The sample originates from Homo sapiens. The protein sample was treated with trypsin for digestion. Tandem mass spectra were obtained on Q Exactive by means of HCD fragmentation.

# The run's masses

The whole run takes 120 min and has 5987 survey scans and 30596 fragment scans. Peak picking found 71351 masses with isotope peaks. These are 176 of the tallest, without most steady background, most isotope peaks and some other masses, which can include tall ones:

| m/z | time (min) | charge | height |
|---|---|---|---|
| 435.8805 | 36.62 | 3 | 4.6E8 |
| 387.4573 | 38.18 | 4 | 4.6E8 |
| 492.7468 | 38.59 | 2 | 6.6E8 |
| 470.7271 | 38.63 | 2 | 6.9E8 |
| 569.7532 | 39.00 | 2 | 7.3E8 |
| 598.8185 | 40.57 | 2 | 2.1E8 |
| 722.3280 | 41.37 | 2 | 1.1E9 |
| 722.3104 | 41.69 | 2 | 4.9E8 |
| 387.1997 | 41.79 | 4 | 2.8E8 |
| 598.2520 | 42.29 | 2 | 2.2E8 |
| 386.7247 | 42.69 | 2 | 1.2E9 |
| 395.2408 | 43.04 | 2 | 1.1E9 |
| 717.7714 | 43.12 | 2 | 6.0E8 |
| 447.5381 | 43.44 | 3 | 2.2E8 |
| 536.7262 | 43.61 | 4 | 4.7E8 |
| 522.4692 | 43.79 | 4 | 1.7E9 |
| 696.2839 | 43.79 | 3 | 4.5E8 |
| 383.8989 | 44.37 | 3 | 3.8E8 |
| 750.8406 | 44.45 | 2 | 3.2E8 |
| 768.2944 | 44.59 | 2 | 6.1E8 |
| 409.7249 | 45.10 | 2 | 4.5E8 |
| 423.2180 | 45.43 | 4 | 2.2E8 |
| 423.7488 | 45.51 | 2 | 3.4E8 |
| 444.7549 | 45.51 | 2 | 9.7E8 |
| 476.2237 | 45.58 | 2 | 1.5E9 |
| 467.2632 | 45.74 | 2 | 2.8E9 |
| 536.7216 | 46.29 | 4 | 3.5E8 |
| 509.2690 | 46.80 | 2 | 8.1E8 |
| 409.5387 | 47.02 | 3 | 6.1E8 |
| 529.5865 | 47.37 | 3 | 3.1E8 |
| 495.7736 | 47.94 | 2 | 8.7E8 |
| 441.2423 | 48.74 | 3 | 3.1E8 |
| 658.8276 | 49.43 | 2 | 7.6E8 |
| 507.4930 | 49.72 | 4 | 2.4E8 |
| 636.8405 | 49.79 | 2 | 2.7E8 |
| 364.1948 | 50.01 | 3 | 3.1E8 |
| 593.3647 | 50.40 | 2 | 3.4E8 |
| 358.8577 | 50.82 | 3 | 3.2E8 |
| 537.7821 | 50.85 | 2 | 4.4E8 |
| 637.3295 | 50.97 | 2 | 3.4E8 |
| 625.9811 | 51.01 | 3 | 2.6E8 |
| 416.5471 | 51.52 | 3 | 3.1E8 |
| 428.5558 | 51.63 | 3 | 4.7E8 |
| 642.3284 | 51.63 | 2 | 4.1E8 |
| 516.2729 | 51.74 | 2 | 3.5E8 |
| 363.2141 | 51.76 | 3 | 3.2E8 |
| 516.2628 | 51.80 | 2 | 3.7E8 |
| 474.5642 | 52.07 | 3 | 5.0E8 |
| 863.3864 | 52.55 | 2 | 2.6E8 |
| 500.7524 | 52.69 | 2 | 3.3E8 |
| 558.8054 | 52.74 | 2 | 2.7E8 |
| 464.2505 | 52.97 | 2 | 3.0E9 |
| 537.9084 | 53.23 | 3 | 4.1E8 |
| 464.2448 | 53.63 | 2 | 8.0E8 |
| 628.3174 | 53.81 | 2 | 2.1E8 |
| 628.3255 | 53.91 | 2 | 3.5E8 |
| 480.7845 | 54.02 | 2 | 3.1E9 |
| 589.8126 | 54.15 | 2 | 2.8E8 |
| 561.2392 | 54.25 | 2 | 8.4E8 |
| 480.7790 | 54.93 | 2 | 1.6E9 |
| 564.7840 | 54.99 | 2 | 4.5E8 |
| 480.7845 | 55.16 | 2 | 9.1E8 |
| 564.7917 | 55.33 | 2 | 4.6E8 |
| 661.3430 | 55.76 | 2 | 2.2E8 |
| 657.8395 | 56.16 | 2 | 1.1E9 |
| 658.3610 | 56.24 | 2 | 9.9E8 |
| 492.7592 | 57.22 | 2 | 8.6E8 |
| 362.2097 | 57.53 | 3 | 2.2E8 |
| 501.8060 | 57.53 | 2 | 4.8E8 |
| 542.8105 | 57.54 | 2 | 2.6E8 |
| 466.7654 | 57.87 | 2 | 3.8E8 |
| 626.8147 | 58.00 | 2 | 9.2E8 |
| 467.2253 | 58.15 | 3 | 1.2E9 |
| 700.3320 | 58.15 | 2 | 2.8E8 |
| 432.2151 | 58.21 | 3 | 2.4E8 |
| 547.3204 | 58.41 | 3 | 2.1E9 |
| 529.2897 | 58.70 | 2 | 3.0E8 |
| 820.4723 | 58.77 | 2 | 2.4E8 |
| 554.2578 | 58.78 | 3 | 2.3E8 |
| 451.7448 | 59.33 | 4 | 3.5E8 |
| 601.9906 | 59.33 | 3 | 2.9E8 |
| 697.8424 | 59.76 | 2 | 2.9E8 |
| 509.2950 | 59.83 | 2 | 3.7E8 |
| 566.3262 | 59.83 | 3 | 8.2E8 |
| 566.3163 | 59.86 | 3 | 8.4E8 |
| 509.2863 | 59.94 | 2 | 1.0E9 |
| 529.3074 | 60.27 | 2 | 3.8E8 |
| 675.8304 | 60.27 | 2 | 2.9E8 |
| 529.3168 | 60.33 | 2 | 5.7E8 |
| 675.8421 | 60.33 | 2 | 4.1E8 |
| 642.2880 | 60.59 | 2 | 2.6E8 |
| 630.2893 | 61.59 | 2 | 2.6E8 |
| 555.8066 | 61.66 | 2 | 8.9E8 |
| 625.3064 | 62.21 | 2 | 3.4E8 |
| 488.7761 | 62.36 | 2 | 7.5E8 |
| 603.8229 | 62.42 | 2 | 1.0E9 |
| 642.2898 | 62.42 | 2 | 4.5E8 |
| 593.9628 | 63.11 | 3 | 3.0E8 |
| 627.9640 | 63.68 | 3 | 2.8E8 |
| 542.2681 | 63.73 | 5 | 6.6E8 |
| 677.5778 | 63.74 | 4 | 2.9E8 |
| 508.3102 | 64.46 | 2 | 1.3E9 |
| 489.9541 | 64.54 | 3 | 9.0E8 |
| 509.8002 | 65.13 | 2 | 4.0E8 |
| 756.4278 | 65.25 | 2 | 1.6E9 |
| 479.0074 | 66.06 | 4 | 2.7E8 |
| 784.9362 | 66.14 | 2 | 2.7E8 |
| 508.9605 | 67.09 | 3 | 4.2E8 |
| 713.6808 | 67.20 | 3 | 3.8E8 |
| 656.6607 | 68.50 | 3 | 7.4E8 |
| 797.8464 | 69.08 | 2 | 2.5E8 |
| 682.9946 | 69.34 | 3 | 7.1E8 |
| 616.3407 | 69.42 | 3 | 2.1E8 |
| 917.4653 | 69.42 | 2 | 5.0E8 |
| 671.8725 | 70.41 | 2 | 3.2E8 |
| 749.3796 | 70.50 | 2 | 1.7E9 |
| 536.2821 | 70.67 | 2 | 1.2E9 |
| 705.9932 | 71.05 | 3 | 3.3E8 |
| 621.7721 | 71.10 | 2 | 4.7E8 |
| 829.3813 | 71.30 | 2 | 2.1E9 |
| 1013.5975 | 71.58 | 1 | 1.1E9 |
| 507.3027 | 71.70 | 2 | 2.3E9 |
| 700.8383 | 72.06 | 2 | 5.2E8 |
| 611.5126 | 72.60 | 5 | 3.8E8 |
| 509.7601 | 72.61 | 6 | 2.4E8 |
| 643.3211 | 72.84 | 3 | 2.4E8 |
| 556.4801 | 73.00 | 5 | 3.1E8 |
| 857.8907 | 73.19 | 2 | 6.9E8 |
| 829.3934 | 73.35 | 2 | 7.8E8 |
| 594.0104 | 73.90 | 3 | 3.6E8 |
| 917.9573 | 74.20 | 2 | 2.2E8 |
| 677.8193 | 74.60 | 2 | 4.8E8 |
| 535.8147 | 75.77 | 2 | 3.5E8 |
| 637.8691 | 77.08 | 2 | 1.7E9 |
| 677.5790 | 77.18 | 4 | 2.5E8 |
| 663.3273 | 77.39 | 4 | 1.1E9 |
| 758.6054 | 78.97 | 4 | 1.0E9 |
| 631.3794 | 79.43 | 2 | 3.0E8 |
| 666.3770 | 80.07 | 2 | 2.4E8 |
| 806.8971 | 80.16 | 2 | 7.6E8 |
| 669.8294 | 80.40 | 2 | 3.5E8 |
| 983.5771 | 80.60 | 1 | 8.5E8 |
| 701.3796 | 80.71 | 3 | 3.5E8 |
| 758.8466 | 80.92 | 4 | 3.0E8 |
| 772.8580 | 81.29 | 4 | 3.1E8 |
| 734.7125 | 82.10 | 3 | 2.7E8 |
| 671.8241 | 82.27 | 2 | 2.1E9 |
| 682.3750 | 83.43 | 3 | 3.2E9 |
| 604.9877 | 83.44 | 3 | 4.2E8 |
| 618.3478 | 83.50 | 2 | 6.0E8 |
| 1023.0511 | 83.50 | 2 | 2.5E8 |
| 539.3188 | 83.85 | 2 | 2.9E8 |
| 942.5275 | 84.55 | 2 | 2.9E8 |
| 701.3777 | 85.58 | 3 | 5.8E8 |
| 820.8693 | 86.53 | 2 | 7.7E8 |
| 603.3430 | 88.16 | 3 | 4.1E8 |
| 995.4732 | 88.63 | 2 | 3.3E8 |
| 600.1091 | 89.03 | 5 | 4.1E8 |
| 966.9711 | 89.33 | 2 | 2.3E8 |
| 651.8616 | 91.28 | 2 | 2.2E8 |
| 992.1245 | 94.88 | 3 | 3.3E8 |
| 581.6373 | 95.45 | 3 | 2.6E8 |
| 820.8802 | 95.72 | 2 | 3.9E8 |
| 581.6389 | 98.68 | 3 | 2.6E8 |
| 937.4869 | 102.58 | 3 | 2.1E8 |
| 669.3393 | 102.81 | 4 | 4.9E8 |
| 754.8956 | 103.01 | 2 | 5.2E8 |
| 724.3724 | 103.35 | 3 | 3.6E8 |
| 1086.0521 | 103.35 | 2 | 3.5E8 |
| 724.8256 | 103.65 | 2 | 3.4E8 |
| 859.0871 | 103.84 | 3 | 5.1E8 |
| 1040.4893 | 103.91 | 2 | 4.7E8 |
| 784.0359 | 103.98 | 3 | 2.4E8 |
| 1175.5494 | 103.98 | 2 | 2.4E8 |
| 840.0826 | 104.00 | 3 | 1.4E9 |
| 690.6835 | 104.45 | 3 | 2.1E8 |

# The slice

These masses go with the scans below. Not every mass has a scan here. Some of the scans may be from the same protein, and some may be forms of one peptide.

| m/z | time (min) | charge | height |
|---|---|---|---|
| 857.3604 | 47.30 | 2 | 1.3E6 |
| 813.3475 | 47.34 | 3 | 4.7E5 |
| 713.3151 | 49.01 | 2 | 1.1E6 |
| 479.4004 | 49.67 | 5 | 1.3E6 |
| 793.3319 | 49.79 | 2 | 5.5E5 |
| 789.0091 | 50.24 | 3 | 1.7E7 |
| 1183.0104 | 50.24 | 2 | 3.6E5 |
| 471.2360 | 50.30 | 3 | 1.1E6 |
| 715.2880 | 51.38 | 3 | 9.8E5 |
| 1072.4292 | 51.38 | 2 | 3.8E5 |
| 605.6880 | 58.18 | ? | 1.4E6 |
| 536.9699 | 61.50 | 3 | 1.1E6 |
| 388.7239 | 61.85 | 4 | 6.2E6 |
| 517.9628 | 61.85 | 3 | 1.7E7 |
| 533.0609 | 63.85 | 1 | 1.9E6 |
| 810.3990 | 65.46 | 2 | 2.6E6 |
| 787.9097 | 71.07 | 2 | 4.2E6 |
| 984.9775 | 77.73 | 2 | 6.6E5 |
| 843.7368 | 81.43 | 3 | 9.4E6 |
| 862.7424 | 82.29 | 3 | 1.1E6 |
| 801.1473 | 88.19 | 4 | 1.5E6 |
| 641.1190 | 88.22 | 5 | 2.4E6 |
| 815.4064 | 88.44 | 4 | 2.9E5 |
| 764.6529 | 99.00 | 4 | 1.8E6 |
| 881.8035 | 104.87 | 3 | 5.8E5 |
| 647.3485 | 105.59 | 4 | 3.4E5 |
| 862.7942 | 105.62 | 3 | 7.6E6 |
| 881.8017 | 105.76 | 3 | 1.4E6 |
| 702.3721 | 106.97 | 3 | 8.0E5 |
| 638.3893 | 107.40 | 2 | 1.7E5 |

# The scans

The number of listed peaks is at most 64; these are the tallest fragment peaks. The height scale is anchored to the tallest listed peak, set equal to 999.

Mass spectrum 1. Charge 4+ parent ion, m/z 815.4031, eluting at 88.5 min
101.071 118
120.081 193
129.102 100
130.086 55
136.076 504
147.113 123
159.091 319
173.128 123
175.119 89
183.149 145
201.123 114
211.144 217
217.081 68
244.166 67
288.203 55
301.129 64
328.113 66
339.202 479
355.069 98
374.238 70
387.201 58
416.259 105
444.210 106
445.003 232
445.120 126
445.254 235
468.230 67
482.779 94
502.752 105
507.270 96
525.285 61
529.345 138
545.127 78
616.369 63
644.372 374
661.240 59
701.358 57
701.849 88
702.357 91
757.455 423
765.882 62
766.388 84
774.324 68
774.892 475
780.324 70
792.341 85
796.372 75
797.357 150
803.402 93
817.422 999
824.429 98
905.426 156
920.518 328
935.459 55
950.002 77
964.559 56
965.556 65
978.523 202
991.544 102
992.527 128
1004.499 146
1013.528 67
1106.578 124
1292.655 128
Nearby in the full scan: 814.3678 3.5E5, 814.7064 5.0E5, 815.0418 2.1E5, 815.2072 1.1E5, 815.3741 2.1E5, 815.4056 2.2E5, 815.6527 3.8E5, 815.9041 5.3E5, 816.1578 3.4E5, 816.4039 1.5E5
Proposed sequence: unknown

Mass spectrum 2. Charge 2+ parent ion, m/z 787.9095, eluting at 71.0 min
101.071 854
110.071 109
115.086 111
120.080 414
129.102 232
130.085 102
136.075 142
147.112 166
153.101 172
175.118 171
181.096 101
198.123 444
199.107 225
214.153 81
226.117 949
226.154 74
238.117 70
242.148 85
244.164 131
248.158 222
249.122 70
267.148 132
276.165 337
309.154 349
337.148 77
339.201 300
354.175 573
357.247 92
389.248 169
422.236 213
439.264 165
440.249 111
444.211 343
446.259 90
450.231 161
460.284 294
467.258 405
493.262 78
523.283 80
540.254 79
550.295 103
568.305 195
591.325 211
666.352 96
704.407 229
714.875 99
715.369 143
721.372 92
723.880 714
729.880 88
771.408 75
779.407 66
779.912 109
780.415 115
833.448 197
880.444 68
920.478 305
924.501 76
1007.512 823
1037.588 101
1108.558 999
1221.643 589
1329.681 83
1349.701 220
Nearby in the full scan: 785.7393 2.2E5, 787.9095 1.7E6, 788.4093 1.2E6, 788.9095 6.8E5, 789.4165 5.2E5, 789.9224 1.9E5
Proposed sequence: [Carbamidomethyl]-APQLTSSELMAITR
Estimated confidence: highly likely
Ion assignments:
101.071: a(1)
175.118: y(1)
198.123: a(2)
214.153: internal QL-CO
226.117: b(2)
242.148: internal QL
276.165: y(2)
337.148: b(3)-NH3
339.201: internal PQL
354.175: b(3)
389.248: y(3)
439.264: a(4)
440.249: internal PQLT
450.231: b(4)-NH3
460.284: y(4)
467.258: b(4)
550.295: b(5)-H2O
568.305: b(5)
591.325: y(5)
666.352: y(12)-H2O^2
704.407: y(6)
714.875: y(13)-H2O^2
715.369: y(13)-NH3^2
723.880: y(13)^2
833.448: y(7)
920.478: y(8)
1007.512: y(9)
1108.558: y(10)
1221.643: y(11)
1349.701: y(12)

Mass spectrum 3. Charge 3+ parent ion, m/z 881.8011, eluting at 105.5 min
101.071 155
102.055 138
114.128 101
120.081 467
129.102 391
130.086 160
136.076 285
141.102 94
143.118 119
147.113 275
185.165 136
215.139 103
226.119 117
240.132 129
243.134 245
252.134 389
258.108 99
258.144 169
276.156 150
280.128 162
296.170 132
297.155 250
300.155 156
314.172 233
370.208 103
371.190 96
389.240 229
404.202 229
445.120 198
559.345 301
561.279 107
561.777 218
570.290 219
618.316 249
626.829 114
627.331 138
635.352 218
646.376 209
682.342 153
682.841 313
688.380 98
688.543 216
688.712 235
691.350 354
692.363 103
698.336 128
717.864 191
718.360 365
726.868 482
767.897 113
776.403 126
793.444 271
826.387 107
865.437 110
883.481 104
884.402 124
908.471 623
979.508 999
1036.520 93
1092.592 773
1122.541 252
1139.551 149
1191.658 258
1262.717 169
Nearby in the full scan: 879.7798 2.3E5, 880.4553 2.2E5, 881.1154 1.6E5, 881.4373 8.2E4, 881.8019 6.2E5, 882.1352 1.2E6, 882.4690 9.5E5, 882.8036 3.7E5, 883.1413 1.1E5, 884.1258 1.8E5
Proposed sequence: QK[Carbamidomethyl]PQITEEQLEAVIADFSGLLEK
Estimated confidence: less likely
Other possibilities: [Carbamidomethyl]-QKPQITEEQLEAVIADFSGLLEK [less likely]
Ion assignments (first sequence):
101.071: a(1)
102.055: E immonium
120.081: F immonium
129.102: y(1)-H2O
130.086: y(1)-NH3
147.113: y(1)
215.139: internal IT
226.119: internal PQ
243.134: internal LE
258.108: internal EQ
258.144: y(2)-H2O
276.156: y(2)
296.170: b(2)-H2O
297.155: b(2)-NH3
300.155: internal EAV
314.172: internal LEA
371.190: internal EQL
389.240: y(3)
559.345: y(5)
561.279: b(9)-H2O^2
561.777: b(9)-NH3^2
570.290: b(9)^2
618.316: b(10)-NH3^2
626.829: b(10)^2
627.331: b(10)^2 13C
635.352: b(5)-NH3
646.376: y(6)
682.342: b(11)-H2O^2
682.841: b(11)-NH3^2
691.350: b(11)^2
698.336: internal PQITEE
717.864: b(12)-H2O^2
718.360: b(12)-NH3^2
726.868: b(12)^2
767.897: b(13)-NH3^2
776.403: b(13)^2
793.444: y(7)
865.437: b(7)-NH3
908.471: y(8)
979.508: y(9)
1092.592: y(10)
1122.541: b(9)-NH3
1191.658: y(11)

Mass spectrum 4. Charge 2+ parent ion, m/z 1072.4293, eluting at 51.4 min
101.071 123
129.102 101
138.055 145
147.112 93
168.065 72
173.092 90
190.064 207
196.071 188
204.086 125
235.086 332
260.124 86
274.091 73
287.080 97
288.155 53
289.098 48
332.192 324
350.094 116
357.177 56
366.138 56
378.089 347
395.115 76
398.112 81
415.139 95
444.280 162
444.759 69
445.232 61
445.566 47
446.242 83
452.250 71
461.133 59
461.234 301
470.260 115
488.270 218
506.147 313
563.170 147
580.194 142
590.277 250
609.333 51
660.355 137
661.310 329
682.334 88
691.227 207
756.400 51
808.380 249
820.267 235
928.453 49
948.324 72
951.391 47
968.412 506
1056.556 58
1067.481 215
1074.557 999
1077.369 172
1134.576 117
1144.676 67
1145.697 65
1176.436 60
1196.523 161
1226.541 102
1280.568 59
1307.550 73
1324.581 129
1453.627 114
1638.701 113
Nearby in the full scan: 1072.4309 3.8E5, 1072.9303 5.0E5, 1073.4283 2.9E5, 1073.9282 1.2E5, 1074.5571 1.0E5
Proposed sequence: [Carbamidomethyl]-C[Carbamidomethyl]C[Carbamidomethyl]QGQEQEVC[Carbamidomethyl]FAEEGQK
Estimated confidence: highly likely
Ion assignments:
101.071: Q immonium
129.102: y(1)-H2O
147.112: y(1)
190.064: a(1)
289.098: internal C[Carbamidomethyl]Q
332.192: y(3)
350.094: a(2)
357.177: internal QEV
378.089: b(2)
461.234: y(4)
506.147: b(3)
563.170: b(4)
590.277: y(5)
661.310: y(6)
691.227: b(5)
808.380: y(7)
820.267: b(6)
948.324: b(7)
951.391: y(8)-NH3
968.412: y(8)
1067.481: y(9)
1077.369: b(8)
1176.436: b(9)
1196.523: y(10)
1307.550: y(11)-NH3
1324.581: y(11)
1453.627: y(12)
1638.701: y(14)

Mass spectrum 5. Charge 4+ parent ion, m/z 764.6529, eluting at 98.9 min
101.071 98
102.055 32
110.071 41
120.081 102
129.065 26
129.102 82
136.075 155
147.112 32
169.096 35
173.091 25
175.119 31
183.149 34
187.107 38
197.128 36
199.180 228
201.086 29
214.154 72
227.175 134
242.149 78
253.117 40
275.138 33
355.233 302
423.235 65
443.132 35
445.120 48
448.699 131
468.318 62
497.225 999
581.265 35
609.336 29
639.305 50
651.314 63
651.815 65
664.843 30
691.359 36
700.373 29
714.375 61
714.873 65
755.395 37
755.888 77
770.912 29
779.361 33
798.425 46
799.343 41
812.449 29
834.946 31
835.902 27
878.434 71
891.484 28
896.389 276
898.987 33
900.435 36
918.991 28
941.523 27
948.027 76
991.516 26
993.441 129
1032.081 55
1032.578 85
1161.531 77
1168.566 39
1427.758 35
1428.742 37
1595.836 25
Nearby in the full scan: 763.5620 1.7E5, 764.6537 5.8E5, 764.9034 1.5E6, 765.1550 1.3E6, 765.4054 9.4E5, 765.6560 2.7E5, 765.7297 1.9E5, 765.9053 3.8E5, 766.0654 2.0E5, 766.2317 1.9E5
Proposed sequence: LLQLPLGFLYVHHTYVPAPPC[Carbamidomethyl]TDFTR
Estimated confidence: highly likely
Ion assignments:
101.071: Q immonium
110.071: H immonium
120.081: F immonium
136.075: Y immonium
169.096: internal PA
175.119: y(1)
197.128: internal VP
199.180: a(2)
214.154: internal LQ-CO
227.175: b(2)
242.149: internal LQ
355.233: b(3)
423.235: y(3)
448.699: y(7)^2
468.318: b(4)
497.225: y(8)^2
581.265: y(10)^2
639.305: y(5)
799.343: y(6)
896.389: y(7)
948.027: b(16)^2
993.441: y(8)
1032.081: b(18)^2
1032.578: b(18)^2 13C
1161.531: y(10)

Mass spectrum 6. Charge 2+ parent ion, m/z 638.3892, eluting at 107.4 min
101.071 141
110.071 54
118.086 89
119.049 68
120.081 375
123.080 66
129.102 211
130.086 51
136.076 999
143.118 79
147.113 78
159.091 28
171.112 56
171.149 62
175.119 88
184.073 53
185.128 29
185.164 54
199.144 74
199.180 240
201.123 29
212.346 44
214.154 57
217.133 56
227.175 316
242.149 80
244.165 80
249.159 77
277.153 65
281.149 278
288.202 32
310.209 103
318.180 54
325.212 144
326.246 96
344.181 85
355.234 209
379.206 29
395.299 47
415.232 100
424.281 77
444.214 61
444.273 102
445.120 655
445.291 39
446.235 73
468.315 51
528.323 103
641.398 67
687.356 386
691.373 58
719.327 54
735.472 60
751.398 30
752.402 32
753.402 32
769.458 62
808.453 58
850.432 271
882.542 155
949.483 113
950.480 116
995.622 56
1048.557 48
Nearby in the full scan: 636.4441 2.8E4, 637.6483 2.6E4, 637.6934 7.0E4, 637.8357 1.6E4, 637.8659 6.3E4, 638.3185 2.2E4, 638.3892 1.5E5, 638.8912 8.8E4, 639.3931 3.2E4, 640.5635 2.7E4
Against scan 5, this peptide measures about 1779.82 Da lighter. Recurring here: that scan's b(2), b(3) and b(4).
Proposed sequence: LLQLPLGFLYV
Estimated confidence: almost certain
Ion assignments:
101.071: Q immonium
118.086: y(1)
120.081: F immonium
136.076: Y immonium
199.180: a(2)
227.175: b(2)
281.149: y(2)
318.180: internal LGF
355.234: b(3)
415.232: internal PLGF
468.315: b(4)
735.472: b(7)
808.453: y(7)
882.542: b(8)
995.622: b(9)

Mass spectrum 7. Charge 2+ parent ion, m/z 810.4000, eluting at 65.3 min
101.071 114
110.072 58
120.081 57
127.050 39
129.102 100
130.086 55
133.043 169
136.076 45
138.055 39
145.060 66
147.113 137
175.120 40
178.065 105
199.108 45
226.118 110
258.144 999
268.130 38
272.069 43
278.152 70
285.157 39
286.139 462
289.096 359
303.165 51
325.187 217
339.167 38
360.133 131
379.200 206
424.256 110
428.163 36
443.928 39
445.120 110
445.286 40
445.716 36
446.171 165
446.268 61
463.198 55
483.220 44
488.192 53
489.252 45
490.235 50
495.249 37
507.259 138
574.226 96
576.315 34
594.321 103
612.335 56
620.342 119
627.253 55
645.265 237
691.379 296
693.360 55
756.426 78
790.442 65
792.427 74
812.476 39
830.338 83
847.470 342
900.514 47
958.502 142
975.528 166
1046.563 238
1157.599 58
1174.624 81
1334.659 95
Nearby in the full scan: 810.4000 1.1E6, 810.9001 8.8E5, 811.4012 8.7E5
Proposed sequence: [Carbamidomethyl]-DLC[Carbamidomethyl]QAQGVALQTMK
Estimated confidence: more likely than not
Other possibilities: D[Carbamidomethyl]LC[Carbamidomethyl]QAQGVALQTMK [less likely]
Ion assignments (first sequence):
101.071: Q immonium
129.102: y(1)-H2O
130.086: y(1)-NH3
133.043: C(cam) immonium
145.060: a(1)
147.113: y(1)
258.144: a(2)
268.130: b(2)-H2O
278.152: y(2)
285.157: internal QGV
286.139: b(2)
289.096: internal C[Carbamidomethyl]Q
360.133: internal C[Carbamidomethyl]QA
379.200: y(3)
428.163: b(3)-H2O
446.171: b(3)
488.192: internal C[Carbamidomethyl]QAQ
489.252: y(4)-H2O
490.235: y(4)-NH3
507.259: y(4)
574.226: b(4)
620.342: y(5)
627.253: b(5)-H2O
645.265: b(5)
691.379: y(6)
790.442: y(7)
830.338: b(7)
847.470: y(8)
958.502: y(9)-NH3
975.528: y(9)
1046.563: y(10)
1157.599: y(11)-NH3
1174.624: y(11)
1334.659: y(12)

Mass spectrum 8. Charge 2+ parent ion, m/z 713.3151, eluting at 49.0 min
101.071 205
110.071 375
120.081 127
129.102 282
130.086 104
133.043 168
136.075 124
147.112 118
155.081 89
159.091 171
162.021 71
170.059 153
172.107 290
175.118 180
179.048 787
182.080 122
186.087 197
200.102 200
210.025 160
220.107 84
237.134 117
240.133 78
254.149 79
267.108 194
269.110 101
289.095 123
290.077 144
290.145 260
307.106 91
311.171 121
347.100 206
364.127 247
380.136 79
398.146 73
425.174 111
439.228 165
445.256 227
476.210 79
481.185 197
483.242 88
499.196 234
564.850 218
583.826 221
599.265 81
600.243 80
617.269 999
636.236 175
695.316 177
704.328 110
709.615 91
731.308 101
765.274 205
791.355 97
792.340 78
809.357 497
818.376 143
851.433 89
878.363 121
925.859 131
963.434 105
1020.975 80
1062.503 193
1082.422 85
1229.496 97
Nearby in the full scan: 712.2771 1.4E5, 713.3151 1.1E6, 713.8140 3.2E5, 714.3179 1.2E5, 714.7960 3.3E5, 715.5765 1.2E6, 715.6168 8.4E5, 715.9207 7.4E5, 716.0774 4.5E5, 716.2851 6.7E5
Proposed sequence: HEMTPVNPGVGQC[Carbamidomethyl]
Estimated confidence: almost certain
Ion assignments:
101.071: Q immonium
110.071: H immonium
133.043: C(cam) immonium
155.081: internal PG
179.048: y(1)
186.087: internal GQ
254.149: internal PGV
267.108: b(2)
289.095: y(2)-H2O
290.077: y(2)-NH3
307.106: y(2)
311.171: internal PVN
347.100: y(3)-NH3
364.127: y(3)
380.136: b(3)-H2O
398.146: b(3)
439.228: internal PGVGQ
481.185: b(4)-H2O
499.196: b(4)
600.243: y(6)-NH3
617.269: y(6)
695.316: b(6)
731.308: y(7)
791.355: b(7)-H2O
809.357: b(7)
963.434: b(9)
1062.503: b(10)

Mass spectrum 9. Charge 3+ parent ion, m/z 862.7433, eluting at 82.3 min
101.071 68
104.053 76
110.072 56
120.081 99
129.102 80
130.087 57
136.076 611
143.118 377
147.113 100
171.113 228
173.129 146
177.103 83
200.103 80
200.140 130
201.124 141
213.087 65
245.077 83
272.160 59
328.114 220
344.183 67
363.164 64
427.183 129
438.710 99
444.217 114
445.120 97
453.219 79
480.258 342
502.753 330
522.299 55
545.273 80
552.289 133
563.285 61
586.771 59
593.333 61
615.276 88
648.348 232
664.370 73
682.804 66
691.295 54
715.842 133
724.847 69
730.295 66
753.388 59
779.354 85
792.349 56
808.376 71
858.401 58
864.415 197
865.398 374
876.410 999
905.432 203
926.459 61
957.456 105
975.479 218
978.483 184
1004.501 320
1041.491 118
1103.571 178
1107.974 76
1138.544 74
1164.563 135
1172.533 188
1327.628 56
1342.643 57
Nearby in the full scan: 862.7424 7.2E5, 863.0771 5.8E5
Proposed sequence: no reliable match

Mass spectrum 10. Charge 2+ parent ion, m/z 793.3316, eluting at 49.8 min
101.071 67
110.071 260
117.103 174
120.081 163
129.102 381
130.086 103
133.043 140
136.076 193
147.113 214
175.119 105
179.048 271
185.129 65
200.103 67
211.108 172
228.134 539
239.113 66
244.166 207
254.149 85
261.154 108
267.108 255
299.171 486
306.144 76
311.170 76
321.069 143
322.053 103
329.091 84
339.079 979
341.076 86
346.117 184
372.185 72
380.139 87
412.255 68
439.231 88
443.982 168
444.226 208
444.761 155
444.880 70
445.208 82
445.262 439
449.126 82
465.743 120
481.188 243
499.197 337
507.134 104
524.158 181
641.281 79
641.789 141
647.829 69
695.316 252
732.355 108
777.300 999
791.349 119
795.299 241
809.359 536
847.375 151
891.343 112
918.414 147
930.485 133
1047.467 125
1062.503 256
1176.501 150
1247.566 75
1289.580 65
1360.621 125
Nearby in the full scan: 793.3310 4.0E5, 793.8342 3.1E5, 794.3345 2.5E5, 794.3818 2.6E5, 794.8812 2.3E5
Against scan 8, the neutral mass is about 160.03 Da heavier. Recurring here: that scan's b(2), b(4), b(6), b(7), b(10) and y(1). Moved by the same mass: that scan's y(3) to 524.158 (y(4) here), y(6) to 777.300 (y(7) here), y(7) to 891.343 (y(8) here).
Proposed sequence: HEMTPVNPGVGQC[Carbamidomethyl]C[Carbamidomethyl]
Estimated confidence: almost certain
Ion assignments:
101.071: Q immonium
110.071: H immonium
133.043: C(cam) immonium
179.048: y(1)
239.113: a(2)
254.149: internal PGV
267.108: b(2)
311.170: internal PVN
321.069: y(2)-H2O
339.079: y(2)
346.117: internal GQC[Carbamidomethyl]
380.139: b(3)-H2O
439.231: internal PGVGQ
449.126: y(3)-H2O
481.188: b(4)-H2O
499.197: b(4)
507.134: y(4)-NH3
524.158: y(4)
695.316: b(6)
777.300: y(7)
791.349: b(7)-H2O
809.359: b(7)
891.343: y(8)
1062.503: b(10)

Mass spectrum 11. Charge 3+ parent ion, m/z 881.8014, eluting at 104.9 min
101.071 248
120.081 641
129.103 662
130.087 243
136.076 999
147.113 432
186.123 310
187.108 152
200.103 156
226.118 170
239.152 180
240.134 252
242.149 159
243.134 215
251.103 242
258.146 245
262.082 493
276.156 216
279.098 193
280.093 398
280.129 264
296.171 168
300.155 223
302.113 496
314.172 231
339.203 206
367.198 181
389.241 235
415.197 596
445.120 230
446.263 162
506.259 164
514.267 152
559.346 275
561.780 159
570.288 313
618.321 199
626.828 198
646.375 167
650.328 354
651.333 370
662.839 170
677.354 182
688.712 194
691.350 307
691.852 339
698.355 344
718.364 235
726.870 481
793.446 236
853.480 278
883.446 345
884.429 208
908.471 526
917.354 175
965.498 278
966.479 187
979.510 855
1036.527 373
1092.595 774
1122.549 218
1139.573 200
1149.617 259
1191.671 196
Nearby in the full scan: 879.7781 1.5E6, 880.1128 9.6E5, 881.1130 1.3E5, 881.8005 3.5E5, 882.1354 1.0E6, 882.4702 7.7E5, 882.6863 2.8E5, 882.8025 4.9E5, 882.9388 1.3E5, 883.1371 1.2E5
Proposed sequence: QKPQITE[Carbamidomethyl]EQLEAVIADFSGLLEK
Estimated confidence: less likely
Other possibilities: QKPQITEE[Carbamidomethyl]QLEAVIADFSGLLEK [less likely]; [Carbamidomethyl]-QKPQITEEQLEAVIADFSGLLEK [less likely]
Ion assignments (first sequence):
101.071: a(1)
120.081: b(2)-H2O^2
129.103: y(1)-H2O
130.087: y(1)-NH3
147.113: y(1)
226.118: internal PQ
239.152: b(2)-H2O
240.134: b(2)-NH3
242.149: internal QI
243.134: internal LE
258.146: y(2)-H2O
276.156: y(2)
300.155: internal EAV
314.172: internal LEA
339.203: internal PQI
389.241: y(3)
506.259: b(8)^2
559.346: y(5)
561.780: b(9)-NH3^2
570.288: b(9)^2
618.321: b(10)-NH3^2
626.828: b(10)^2
646.375: y(6)
691.350: b(11)^2
691.852: b(11)^2 13C
718.364: b(12)-NH3^2
726.870: b(12)^2
793.446: y(7)
908.471: y(8)
965.498: y(17)-H2O^2
979.510: y(9)
1092.595: y(10)
1122.549: b(9)-NH3
1139.573: b(9)
1191.671: y(11)

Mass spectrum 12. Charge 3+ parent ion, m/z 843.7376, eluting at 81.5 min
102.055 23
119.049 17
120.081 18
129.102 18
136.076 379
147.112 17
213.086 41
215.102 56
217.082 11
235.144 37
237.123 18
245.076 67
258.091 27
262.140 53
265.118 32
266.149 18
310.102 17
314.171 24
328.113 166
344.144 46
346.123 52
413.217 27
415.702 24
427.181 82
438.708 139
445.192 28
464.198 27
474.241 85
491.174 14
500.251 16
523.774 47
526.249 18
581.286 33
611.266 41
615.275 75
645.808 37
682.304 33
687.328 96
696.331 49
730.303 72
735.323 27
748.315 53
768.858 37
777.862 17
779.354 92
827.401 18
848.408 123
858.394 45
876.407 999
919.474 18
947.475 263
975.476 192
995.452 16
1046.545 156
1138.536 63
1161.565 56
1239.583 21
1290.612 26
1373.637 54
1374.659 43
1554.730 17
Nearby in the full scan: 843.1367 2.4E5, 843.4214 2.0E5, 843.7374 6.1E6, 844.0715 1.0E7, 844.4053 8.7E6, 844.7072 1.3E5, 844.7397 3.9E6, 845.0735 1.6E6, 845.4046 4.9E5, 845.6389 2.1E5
Proposed sequence: RPC[Carbamidomethyl]FSSLVVDETYVPPAFSDDK
Estimated confidence: almost certain
Ion assignments:
102.055: E immonium
120.081: F immonium
129.102: y(1)-H2O
136.076: Y immonium
147.112: y(1)
215.102: internal VD
217.082: internal DE-CO
237.123: internal TY-CO
245.076: internal DE
258.091: internal PC[Carbamidomethyl]
262.140: y(2)
265.118: internal TY
266.149: internal PPA
314.171: internal VVD
328.113: internal DET-H2O
344.144: internal VDE
346.123: internal DET
413.217: internal PPAF
415.702: b(7)-H2O^2
438.708: y(8)^2
445.192: internal VDET
464.198: y(4)
474.241: b(8)^2
500.251: internal PPAFS
523.774: b(9)^2
581.286: b(10)^2
611.266: y(5)
615.275: internal PPAFSD
645.808: b(11)^2
682.304: y(6)
687.328: b(12)-H2O^2
696.331: b(12)^2
735.323: b(6)
768.858: b(13)-H2O^2
777.862: b(13)^2
779.354: y(7)
827.401: b(14)^2
848.408: b(7)
858.394: y(8)-H2O
876.407: y(8)
919.474: a(8)
947.475: b(8)
975.476: y(9)
1046.545: b(9)
1138.536: y(10)
1161.565: b(10)
1239.583: y(11)
1290.612: b(11)
1373.637: b(12)-H2O
1554.730: b(13)

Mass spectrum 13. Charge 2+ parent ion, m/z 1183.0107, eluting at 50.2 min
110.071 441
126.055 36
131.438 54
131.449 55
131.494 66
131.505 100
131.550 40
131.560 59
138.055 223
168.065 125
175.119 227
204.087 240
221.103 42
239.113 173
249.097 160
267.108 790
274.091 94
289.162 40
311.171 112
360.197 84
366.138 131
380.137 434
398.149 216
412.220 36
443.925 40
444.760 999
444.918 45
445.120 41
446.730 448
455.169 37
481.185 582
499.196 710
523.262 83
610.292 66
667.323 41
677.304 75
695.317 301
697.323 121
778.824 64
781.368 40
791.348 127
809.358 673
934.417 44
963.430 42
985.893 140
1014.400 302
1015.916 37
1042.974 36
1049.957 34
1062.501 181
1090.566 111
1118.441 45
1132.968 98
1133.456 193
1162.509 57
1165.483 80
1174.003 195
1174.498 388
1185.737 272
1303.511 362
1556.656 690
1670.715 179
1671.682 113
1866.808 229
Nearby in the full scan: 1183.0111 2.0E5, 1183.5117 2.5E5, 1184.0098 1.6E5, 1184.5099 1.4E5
Compared with scan 10, this peptide measures about 779.36 Da heavier. The peaks in common include that scan's b(2), b(4), b(6), b(7) and b(10). Shifted by that mass: that scan's y(2) to 1118.441 (y(9) here), y(4) to 1303.511 (y(11) here), y(7) to 1556.656 (y(14) here), y(8) to 1670.715 (y(15) here).
Proposed sequence: HEMTPVNPGVGQC[Carbamidomethyl]C[Carbamidomethyl]TSSYANR
Estimated confidence: almost certain
Ion assignments:
110.071: H immonium
175.119: y(1)
239.113: a(2)
249.097: b(2)-H2O
267.108: b(2)
289.162: y(2)
311.171: internal PVN
360.197: y(3)
380.137: b(3)-H2O
398.149: b(3)
412.220: internal TPVN
481.185: b(4)-H2O
499.196: b(4)
523.262: y(4)
610.292: y(5)
667.323: a(6)
677.304: b(6)-H2O
695.317: b(6)
697.323: y(6)
778.824: y(14)^2
781.368: a(7)
791.348: b(7)-H2O
809.358: b(7)
963.430: b(9)
1049.957: y(19)^2
1062.501: b(10)
1118.441: y(9)
1174.003: p-H2O^2
1174.498: p-NH3^2
1303.511: y(11)
1556.656: y(14)
1670.715: y(15)
1866.808: y(17)

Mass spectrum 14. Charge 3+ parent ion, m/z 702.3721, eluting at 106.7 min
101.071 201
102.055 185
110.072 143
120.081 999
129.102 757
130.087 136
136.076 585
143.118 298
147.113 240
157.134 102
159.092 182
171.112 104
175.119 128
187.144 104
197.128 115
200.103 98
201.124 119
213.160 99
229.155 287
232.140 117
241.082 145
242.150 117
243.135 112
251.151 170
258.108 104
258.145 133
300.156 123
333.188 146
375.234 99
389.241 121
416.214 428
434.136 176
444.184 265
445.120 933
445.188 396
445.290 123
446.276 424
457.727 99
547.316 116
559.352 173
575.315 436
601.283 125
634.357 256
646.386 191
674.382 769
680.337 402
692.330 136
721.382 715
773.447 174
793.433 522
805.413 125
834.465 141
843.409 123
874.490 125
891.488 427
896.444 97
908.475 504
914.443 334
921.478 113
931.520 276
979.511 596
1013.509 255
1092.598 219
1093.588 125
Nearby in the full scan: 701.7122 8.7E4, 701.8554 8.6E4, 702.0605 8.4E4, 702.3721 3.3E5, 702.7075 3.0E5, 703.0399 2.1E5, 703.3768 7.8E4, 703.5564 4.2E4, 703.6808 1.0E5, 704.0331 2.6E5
Proposed sequence: ITEEQLEAVIADFSGLLEK
Estimated confidence: almost certain
Ion assignments:
101.071: Q immonium
102.055: E immonium
120.081: F immonium
129.102: y(1)-H2O
130.087: y(1)-NH3
147.113: y(1)
187.144: a(2)
197.128: b(2)-H2O
258.145: y(2)-H2O
300.156: internal EAV
389.241: y(3)
559.352: y(5)
601.283: b(5)
646.386: y(6)
793.433: y(7)
843.409: b(7)
896.444: b(8)-H2O
908.475: y(8)
914.443: b(8)
979.511: y(9)
1013.509: b(9)
1092.598: y(10)

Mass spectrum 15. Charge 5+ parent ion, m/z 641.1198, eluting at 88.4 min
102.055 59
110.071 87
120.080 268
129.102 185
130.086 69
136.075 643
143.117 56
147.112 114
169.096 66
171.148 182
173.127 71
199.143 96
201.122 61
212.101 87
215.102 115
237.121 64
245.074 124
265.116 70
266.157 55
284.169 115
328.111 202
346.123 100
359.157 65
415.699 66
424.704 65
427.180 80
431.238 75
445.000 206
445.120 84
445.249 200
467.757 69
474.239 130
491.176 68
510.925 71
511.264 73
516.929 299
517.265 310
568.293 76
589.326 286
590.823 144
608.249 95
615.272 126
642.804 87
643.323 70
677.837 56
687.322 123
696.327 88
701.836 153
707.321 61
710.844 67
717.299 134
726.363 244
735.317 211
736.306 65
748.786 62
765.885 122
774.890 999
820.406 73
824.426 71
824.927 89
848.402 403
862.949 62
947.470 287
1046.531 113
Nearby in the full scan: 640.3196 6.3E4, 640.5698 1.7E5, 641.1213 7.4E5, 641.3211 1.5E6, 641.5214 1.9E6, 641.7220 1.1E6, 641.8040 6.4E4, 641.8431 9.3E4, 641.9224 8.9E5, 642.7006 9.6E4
Against scan 12, the neutral mass is about 672.37 Da heavier. Shared peaks include that scan's b(6), b(7), b(8), b(8)^2, b(9), b(12)^2 and y(1). Moved by the same mass, divided by the ion's charge: that scan's y(8)^2 to 774.890 (y(13)^2 here).
Proposed sequence: RPC[Carbamidomethyl]FSSLVVDETYVPPAFSDDKFIFHK
Estimated confidence: almost certain
Ion assignments:
102.055: E immonium
110.071: H immonium
120.080: F immonium
129.102: y(1)-H2O
130.086: y(1)-NH3
136.075: Y immonium
147.112: y(1)
169.096: internal PA
171.148: internal VV-CO
173.127: internal SL-CO
199.143: internal VV
201.122: internal SL
215.102: internal VD
237.121: internal TY-CO
245.074: internal DE
265.116: internal TY
266.157: y(2)-H2O
284.169: y(2)
328.111: internal DET-H2O
346.123: internal DET
359.157: b(6)-H2O^2
415.699: b(7)-H2O^2
424.704: b(7)^2
431.238: y(3)
467.757: y(7)^2
474.239: b(8)^2
516.929: y(13)^3
517.265: y(13)^3 13C
615.272: internal PPAFSD
677.837: y(11)^2
687.322: b(12)-H2O^2
696.327: b(12)^2
707.321: a(6)
726.363: y(12)^2
735.317: b(6)
765.885: y(13)-H2O^2
774.890: y(13)^2
820.406: a(7)
824.426: y(14)^2
824.927: y(14)^2 13C
848.402: b(7)
947.470: b(8)
1046.531: b(9)

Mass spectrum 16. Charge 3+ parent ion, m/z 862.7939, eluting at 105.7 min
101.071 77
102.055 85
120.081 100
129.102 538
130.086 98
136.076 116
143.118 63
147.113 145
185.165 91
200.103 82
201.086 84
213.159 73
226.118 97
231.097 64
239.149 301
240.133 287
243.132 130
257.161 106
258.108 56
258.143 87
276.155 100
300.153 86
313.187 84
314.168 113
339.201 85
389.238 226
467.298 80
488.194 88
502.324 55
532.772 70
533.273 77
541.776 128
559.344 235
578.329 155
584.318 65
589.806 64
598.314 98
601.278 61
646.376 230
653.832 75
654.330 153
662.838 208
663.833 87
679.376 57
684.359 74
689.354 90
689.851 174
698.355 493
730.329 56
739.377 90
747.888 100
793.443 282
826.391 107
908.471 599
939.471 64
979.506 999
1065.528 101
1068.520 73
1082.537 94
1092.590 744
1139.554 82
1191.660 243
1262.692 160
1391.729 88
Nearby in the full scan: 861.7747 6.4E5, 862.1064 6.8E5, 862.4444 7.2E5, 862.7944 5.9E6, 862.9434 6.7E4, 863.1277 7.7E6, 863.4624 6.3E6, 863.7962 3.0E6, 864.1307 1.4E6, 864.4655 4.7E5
Relative to scan 14, this peptide measures about 481.27 Da heavier. Shared peaks include scan 14's y(1), y(3), y(5), y(6), y(7), y(8), y(9) and y(10). Shifted by that mass: that scan's b(5) to 1082.537 (b(9) here).
Proposed sequence: QKPQITEEQLEAVIADFSGLLEK
Estimated confidence: almost certain
Ion assignments:
101.071: a(1)
102.055: E immonium
120.081: b(2)-H2O^2
129.102: y(1)-H2O
130.086: y(1)-NH3
147.113: y(1)
185.165: internal VI-CO
201.086: internal EA
213.159: internal VI
226.118: internal PQ
231.097: internal TE
239.149: b(2)-H2O
240.133: b(2)-NH3
243.132: internal LE
257.161: b(2)
258.108: internal EQ
258.143: y(2)-H2O
276.155: y(2)
300.153: internal EAV
314.168: internal LEA
339.201: internal PQI
389.238: y(3)
467.298: internal KPQI
488.194: internal TEEQ
502.324: y(4)
532.772: b(9)-H2O^2
533.273: b(9)-H2O^2 13C
541.776: b(9)^2
559.344: y(5)
578.329: b(5)-NH3
589.806: b(10)-NH3^2
598.314: b(10)^2
646.376: y(6)
653.832: b(11)-H2O^2
654.330: b(11)-NH3^2
662.838: b(11)^2
679.376: b(6)-NH3
689.354: b(12)-H2O^2
689.851: b(12)-NH3^2
698.355: b(12)^2
739.377: b(13)-NH3^2
747.888: b(13)^2
793.443: y(7)
908.471: y(8)
979.506: y(9)
1065.528: b(9)-NH3
1082.537: b(9)
1092.590: y(10)
1191.660: y(11)
1262.692: y(12)
1391.729: y(13)

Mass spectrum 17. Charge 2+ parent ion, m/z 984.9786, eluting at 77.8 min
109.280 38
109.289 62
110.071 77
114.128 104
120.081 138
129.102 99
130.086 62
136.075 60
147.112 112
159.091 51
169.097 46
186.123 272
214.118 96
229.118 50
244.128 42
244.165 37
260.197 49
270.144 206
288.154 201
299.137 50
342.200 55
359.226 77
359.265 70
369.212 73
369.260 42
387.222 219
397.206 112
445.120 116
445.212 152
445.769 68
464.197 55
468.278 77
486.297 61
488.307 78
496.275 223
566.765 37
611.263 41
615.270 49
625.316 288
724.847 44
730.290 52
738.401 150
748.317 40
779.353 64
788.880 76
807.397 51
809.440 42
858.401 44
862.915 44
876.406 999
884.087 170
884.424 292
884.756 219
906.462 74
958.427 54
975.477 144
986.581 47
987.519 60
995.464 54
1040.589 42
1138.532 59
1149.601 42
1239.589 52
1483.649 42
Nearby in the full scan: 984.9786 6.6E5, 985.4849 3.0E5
Compared with scan 12, the neutral mass is about 560.25 Da lighter. Recurring here: that scan's y(1), y(4), y(5), y(7), y(8), y(9), y(10) and y(11). Shifted by that mass: that scan's b(7) to 288.154 (b(3) here), b(8) to 387.222 (b(4) here).
Proposed sequence: SSLVVDETYVPPAFSDDK
Estimated confidence: almost certain
Ion assignments:
120.081: F immonium
129.102: y(1)-H2O
130.086: y(1)-NH3
136.075: Y immonium
147.112: y(1)
169.097: internal PA
244.128: y(2)-H2O
270.144: b(3)-H2O
288.154: b(3)
359.226: a(4)
369.212: b(4)-H2O
387.222: b(4)
464.197: y(4)
468.278: b(5)-H2O
611.263: y(5)
779.353: y(7)
858.401: y(8)-H2O
876.406: y(8)
975.477: y(9)
1138.532: y(10)
1239.589: y(11)
1483.649: y(13)

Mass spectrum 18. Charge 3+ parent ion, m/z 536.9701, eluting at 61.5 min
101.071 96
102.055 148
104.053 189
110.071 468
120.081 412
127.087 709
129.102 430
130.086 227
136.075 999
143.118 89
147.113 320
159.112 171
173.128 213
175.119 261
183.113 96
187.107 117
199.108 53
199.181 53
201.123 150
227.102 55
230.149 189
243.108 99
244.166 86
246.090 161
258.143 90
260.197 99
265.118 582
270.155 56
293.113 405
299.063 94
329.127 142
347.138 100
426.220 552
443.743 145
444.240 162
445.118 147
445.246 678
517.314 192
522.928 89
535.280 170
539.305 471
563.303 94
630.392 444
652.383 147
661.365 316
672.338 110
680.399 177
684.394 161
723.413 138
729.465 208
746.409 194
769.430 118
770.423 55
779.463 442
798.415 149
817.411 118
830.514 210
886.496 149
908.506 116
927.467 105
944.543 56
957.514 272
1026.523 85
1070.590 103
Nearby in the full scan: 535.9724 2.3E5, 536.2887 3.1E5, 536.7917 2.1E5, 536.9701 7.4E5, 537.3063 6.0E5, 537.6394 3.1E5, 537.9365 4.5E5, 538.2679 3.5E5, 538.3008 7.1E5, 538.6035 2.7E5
Proposed sequence: AGLLRPDYALLGH[Carbamidomethyl]R
Estimated confidence: more likely than not
Ion assignments:
101.071: a(2)
110.071: H immonium
136.075: Y immonium
175.119: y(1)
270.155: y(4)^2
426.220: y(3)
443.743: b(8)^2
539.305: y(4)
652.383: y(5)
723.413: b(7)
769.430: y(13)^2
957.514: b(9)
1070.590: b(10)

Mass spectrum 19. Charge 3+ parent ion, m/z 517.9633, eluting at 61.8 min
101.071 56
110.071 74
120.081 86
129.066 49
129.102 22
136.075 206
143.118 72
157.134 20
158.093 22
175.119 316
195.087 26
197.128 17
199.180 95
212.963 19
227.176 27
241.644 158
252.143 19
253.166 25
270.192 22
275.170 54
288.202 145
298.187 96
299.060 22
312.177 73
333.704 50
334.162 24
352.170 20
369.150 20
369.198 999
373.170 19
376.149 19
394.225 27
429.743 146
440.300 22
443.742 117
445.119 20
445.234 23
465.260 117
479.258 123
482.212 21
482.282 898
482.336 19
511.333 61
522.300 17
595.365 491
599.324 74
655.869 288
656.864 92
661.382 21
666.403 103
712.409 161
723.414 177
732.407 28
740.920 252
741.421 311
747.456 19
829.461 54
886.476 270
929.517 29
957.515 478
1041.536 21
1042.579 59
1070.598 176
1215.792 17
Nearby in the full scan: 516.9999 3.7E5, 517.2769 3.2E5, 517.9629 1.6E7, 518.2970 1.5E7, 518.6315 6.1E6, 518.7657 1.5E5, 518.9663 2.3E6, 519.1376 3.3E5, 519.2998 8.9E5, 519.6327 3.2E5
Proposed sequence: AGLLRPDYALLGHR
Estimated confidence: almost certain
Ion assignments:
101.071: a(2)
110.071: H immonium
129.066: b(2)
136.075: Y immonium
158.093: y(1)-NH3
175.119: y(1)
195.087: internal GH
199.180: internal LL-CO
227.176: internal LL
241.644: y(4)^2
270.192: internal LR
298.187: y(5)^2
312.177: y(2)
333.704: y(6)^2
352.170: y(3)-NH3
369.198: y(3)
376.149: internal PDY
440.300: internal GLLR
443.742: b(8)^2
465.260: y(4)-NH3
479.258: b(9)^2
482.282: y(4)
511.333: b(5)
595.365: y(5)
599.324: y(10)^2
655.869: y(11)^2
666.403: y(6)
712.409: y(12)^2
723.414: b(7)
732.407: y(13)-NH3^2
740.920: y(13)^2
741.421: y(13)^2 13C
829.461: y(7)
886.476: b(8)
929.517: a(9)
957.515: b(9)
1041.536: y(9)
1070.598: b(10)

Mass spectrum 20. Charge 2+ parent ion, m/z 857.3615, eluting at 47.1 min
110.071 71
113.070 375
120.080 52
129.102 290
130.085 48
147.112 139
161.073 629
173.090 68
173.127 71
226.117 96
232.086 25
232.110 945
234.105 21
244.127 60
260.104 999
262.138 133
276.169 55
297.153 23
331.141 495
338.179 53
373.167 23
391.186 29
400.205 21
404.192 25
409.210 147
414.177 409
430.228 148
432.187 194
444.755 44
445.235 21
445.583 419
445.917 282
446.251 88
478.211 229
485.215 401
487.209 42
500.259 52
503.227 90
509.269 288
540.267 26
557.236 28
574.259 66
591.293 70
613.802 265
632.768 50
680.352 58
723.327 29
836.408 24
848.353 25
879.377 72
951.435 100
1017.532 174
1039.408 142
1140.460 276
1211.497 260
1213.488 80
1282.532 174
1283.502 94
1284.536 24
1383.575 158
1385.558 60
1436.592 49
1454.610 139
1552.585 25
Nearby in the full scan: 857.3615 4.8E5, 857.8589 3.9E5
Proposed sequence: [Carbamidomethyl]-MAATAATC[Carbamidomethyl]C[Carbamidomethyl]QLSEDK
Estimated confidence: more likely than not
Ion assignments:
129.102: y(1)-H2O
130.085: y(1)-NH3
147.112: y(1)
161.073: a(1)
173.090: internal AT
232.110: a(2)
244.127: y(2)-H2O
260.104: b(2)
262.138: y(2)
331.141: b(3)
373.167: y(3)-H2O
404.192: a(4)
414.177: b(4)-H2O
432.187: b(4)
478.211: y(4)
485.215: b(5)-H2O
503.227: b(5)
574.259: b(6)
591.293: y(5)
632.768: y(11)-H2O^2
848.353: p-H2O^2
879.377: y(7)
1039.408: y(8)
1140.460: y(9)
1211.497: y(10)
1282.532: y(11)
1383.575: y(12)
1436.592: y(13)-H2O
1454.610: y(13)

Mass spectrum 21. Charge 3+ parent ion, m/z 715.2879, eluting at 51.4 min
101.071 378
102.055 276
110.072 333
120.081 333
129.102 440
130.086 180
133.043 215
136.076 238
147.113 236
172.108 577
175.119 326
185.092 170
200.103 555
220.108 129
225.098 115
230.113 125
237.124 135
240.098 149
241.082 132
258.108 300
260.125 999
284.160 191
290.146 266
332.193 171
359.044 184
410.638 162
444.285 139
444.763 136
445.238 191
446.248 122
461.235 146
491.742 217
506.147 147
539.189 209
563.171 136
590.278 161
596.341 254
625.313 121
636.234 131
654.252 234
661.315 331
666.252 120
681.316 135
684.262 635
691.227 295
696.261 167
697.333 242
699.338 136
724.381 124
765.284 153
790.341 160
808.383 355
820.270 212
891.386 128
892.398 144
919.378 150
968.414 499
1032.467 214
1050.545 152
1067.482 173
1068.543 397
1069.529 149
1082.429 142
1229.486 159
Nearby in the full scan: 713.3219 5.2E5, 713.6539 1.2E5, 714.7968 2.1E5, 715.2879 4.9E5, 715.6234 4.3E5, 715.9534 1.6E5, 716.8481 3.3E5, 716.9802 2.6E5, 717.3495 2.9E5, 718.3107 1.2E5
Same neutral mass as scan 4, in a different charge state and at about the same time. Recurring here: that scan's y(1), y(3), y(4), y(5), y(6), y(7), y(8) and y(9).
Proposed sequence: [Carbamidomethyl]-C[Carbamidomethyl]C[Carbamidomethyl]QGQEQEVC[Carbamidomethyl]FAEEGQK
Estimated confidence: more likely than not
Ion assignments:
101.071: Q immonium
102.055: E immonium
120.081: F immonium
129.102: y(1)-H2O
130.086: y(1)-NH3
133.043: C(cam) immonium
147.113: y(1)
332.193: y(3)
461.235: y(4)
506.147: b(3)
563.171: b(4)
590.278: y(5)
661.315: y(6)
691.227: b(5)
808.383: y(7)
820.270: b(6)
968.414: y(8)
1067.482: y(9)

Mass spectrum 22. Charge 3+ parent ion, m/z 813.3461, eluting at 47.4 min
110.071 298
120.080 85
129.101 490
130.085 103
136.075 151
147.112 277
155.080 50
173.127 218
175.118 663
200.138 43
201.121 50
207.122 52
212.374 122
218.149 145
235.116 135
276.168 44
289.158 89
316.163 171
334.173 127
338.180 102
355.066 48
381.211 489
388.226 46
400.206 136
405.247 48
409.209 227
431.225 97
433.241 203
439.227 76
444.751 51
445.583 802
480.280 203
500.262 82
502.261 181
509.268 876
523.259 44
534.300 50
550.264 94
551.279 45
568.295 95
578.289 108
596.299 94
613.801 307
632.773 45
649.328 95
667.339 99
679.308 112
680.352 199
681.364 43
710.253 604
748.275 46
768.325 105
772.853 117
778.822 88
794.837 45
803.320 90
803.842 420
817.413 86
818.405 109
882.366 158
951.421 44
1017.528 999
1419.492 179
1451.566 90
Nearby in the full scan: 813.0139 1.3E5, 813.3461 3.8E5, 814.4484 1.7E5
Proposed sequence: [Carbamidomethyl]-HEM[Oxidation]TPVNPGVGQC[Carbamidomethyl]C[Carbamidomethyl]TSSYANR
Estimated confidence: less likely
Ion assignments:
110.071: H immonium
136.075: Y immonium
175.118: y(1)
289.158: y(2)
523.259: y(4)
679.308: y(6)-H2O
768.325: b(6)
778.822: y(14)^2
882.366: b(7)

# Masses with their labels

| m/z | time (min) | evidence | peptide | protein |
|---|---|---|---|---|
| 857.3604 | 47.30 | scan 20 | [Carbamidomethyl]-MAATAATC[Carbamidomethyl]C[Carbamidomethyl]QLSEDK (uncertain) | AFP, if the peptide is right |
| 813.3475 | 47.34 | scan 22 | [Carbamidomethyl]-HEM[Oxidation]TPVNPGVGQC[Carbamidomethyl]C[Carbamidomethyl]TSSYANR (only a guess) | AFP, if the peptide is right |
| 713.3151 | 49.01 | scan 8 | HEMTPVNPGVGQC[Carbamidomethyl] | AFP |
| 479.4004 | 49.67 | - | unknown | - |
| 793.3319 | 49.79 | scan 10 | HEMTPVNPGVGQC[Carbamidomethyl]C[Carbamidomethyl] | AFP |
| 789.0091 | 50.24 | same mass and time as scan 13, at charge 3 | HEMTPVNPGVGQC[Carbamidomethyl]C[Carbamidomethyl]TSSYANR | AFP |
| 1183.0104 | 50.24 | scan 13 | HEMTPVNPGVGQC[Carbamidomethyl]C[Carbamidomethyl]TSSYANR | AFP |
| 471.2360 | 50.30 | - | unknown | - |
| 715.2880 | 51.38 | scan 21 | [Carbamidomethyl]-C[Carbamidomethyl]C[Carbamidomethyl]QGQEQEVC[Carbamidomethyl]FAEEGQK (uncertain) | AFP, if the peptide is right |
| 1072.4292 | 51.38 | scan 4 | [Carbamidomethyl]-C[Carbamidomethyl]C[Carbamidomethyl]QGQEQEVC[Carbamidomethyl]FAEEGQK | AFP |
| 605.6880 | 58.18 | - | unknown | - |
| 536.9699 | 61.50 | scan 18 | AGLLRPDYALLGH[Carbamidomethyl]R (uncertain) | PGLYRP2, if the peptide is right |
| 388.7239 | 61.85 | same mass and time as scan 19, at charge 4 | AGLLRPDYALLGHR | PGLYRP2 |
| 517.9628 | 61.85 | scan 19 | AGLLRPDYALLGHR | PGLYRP2 |
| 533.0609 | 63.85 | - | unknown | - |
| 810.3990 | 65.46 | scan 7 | [Carbamidomethyl]-DLC[Carbamidomethyl]QAQGVALQTMK (uncertain) | AFP, if the peptide is right |
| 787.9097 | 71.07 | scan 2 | [Carbamidomethyl]-APQLTSSELMAITR | AFP |
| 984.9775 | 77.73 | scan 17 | SSLVVDETYVPPAFSDDK | AFP |
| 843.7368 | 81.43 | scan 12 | RPC[Carbamidomethyl]FSSLVVDETYVPPAFSDDK | AFP |
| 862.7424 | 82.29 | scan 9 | unknown | - |
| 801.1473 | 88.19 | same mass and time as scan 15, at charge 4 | RPC[Carbamidomethyl]FSSLVVDETYVPPAFSDDKFIFHK | AFP |
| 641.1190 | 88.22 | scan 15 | RPC[Carbamidomethyl]FSSLVVDETYVPPAFSDDKFIFHK | AFP |
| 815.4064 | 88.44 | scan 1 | unknown | - |
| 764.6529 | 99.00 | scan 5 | LLQLPLGFLYVHHTYVPAPPC[Carbamidomethyl]TDFTR | PGLYRP2 |
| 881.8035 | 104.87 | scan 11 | QKPQITE[Carbamidomethyl]EQLEAVIADFSGLLEK (only a guess) | AFP, if the peptide is right |
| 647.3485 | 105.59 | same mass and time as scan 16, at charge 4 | QKPQITEEQLEAVIADFSGLLEK | AFP |
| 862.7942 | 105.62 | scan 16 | QKPQITEEQLEAVIADFSGLLEK | AFP |
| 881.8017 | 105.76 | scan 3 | QK[Carbamidomethyl]PQITEEQLEAVIADFSGLLEK (only a guess) | AFP, if the peptide is right |
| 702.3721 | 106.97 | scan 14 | ITEEQLEAVIADFSGLLEK | AFP |
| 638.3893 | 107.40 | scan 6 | LLQLPLGFLYV | PGLYRP2 |

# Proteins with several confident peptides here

- Scans 2, 4, 8, 10, 12, 13, 14, 15, 16 and 17: 10 peptides of Alpha-fetoprotein (AFP, P02771). These scans cover residues 439-452, 488-535 and 559-598 of its 609 residues. Scans 3, 7, 11, 20, 21 and 22 may belong here too.
- Scans 5, 6 and 19: 3 peptides of N-acetylmuramoyl-L-alanine amidase (PGLYRP2, Q96PD5). These scans cover residues 399-424 and 510-523 of its 576 residues. Scan 18 may belong here too.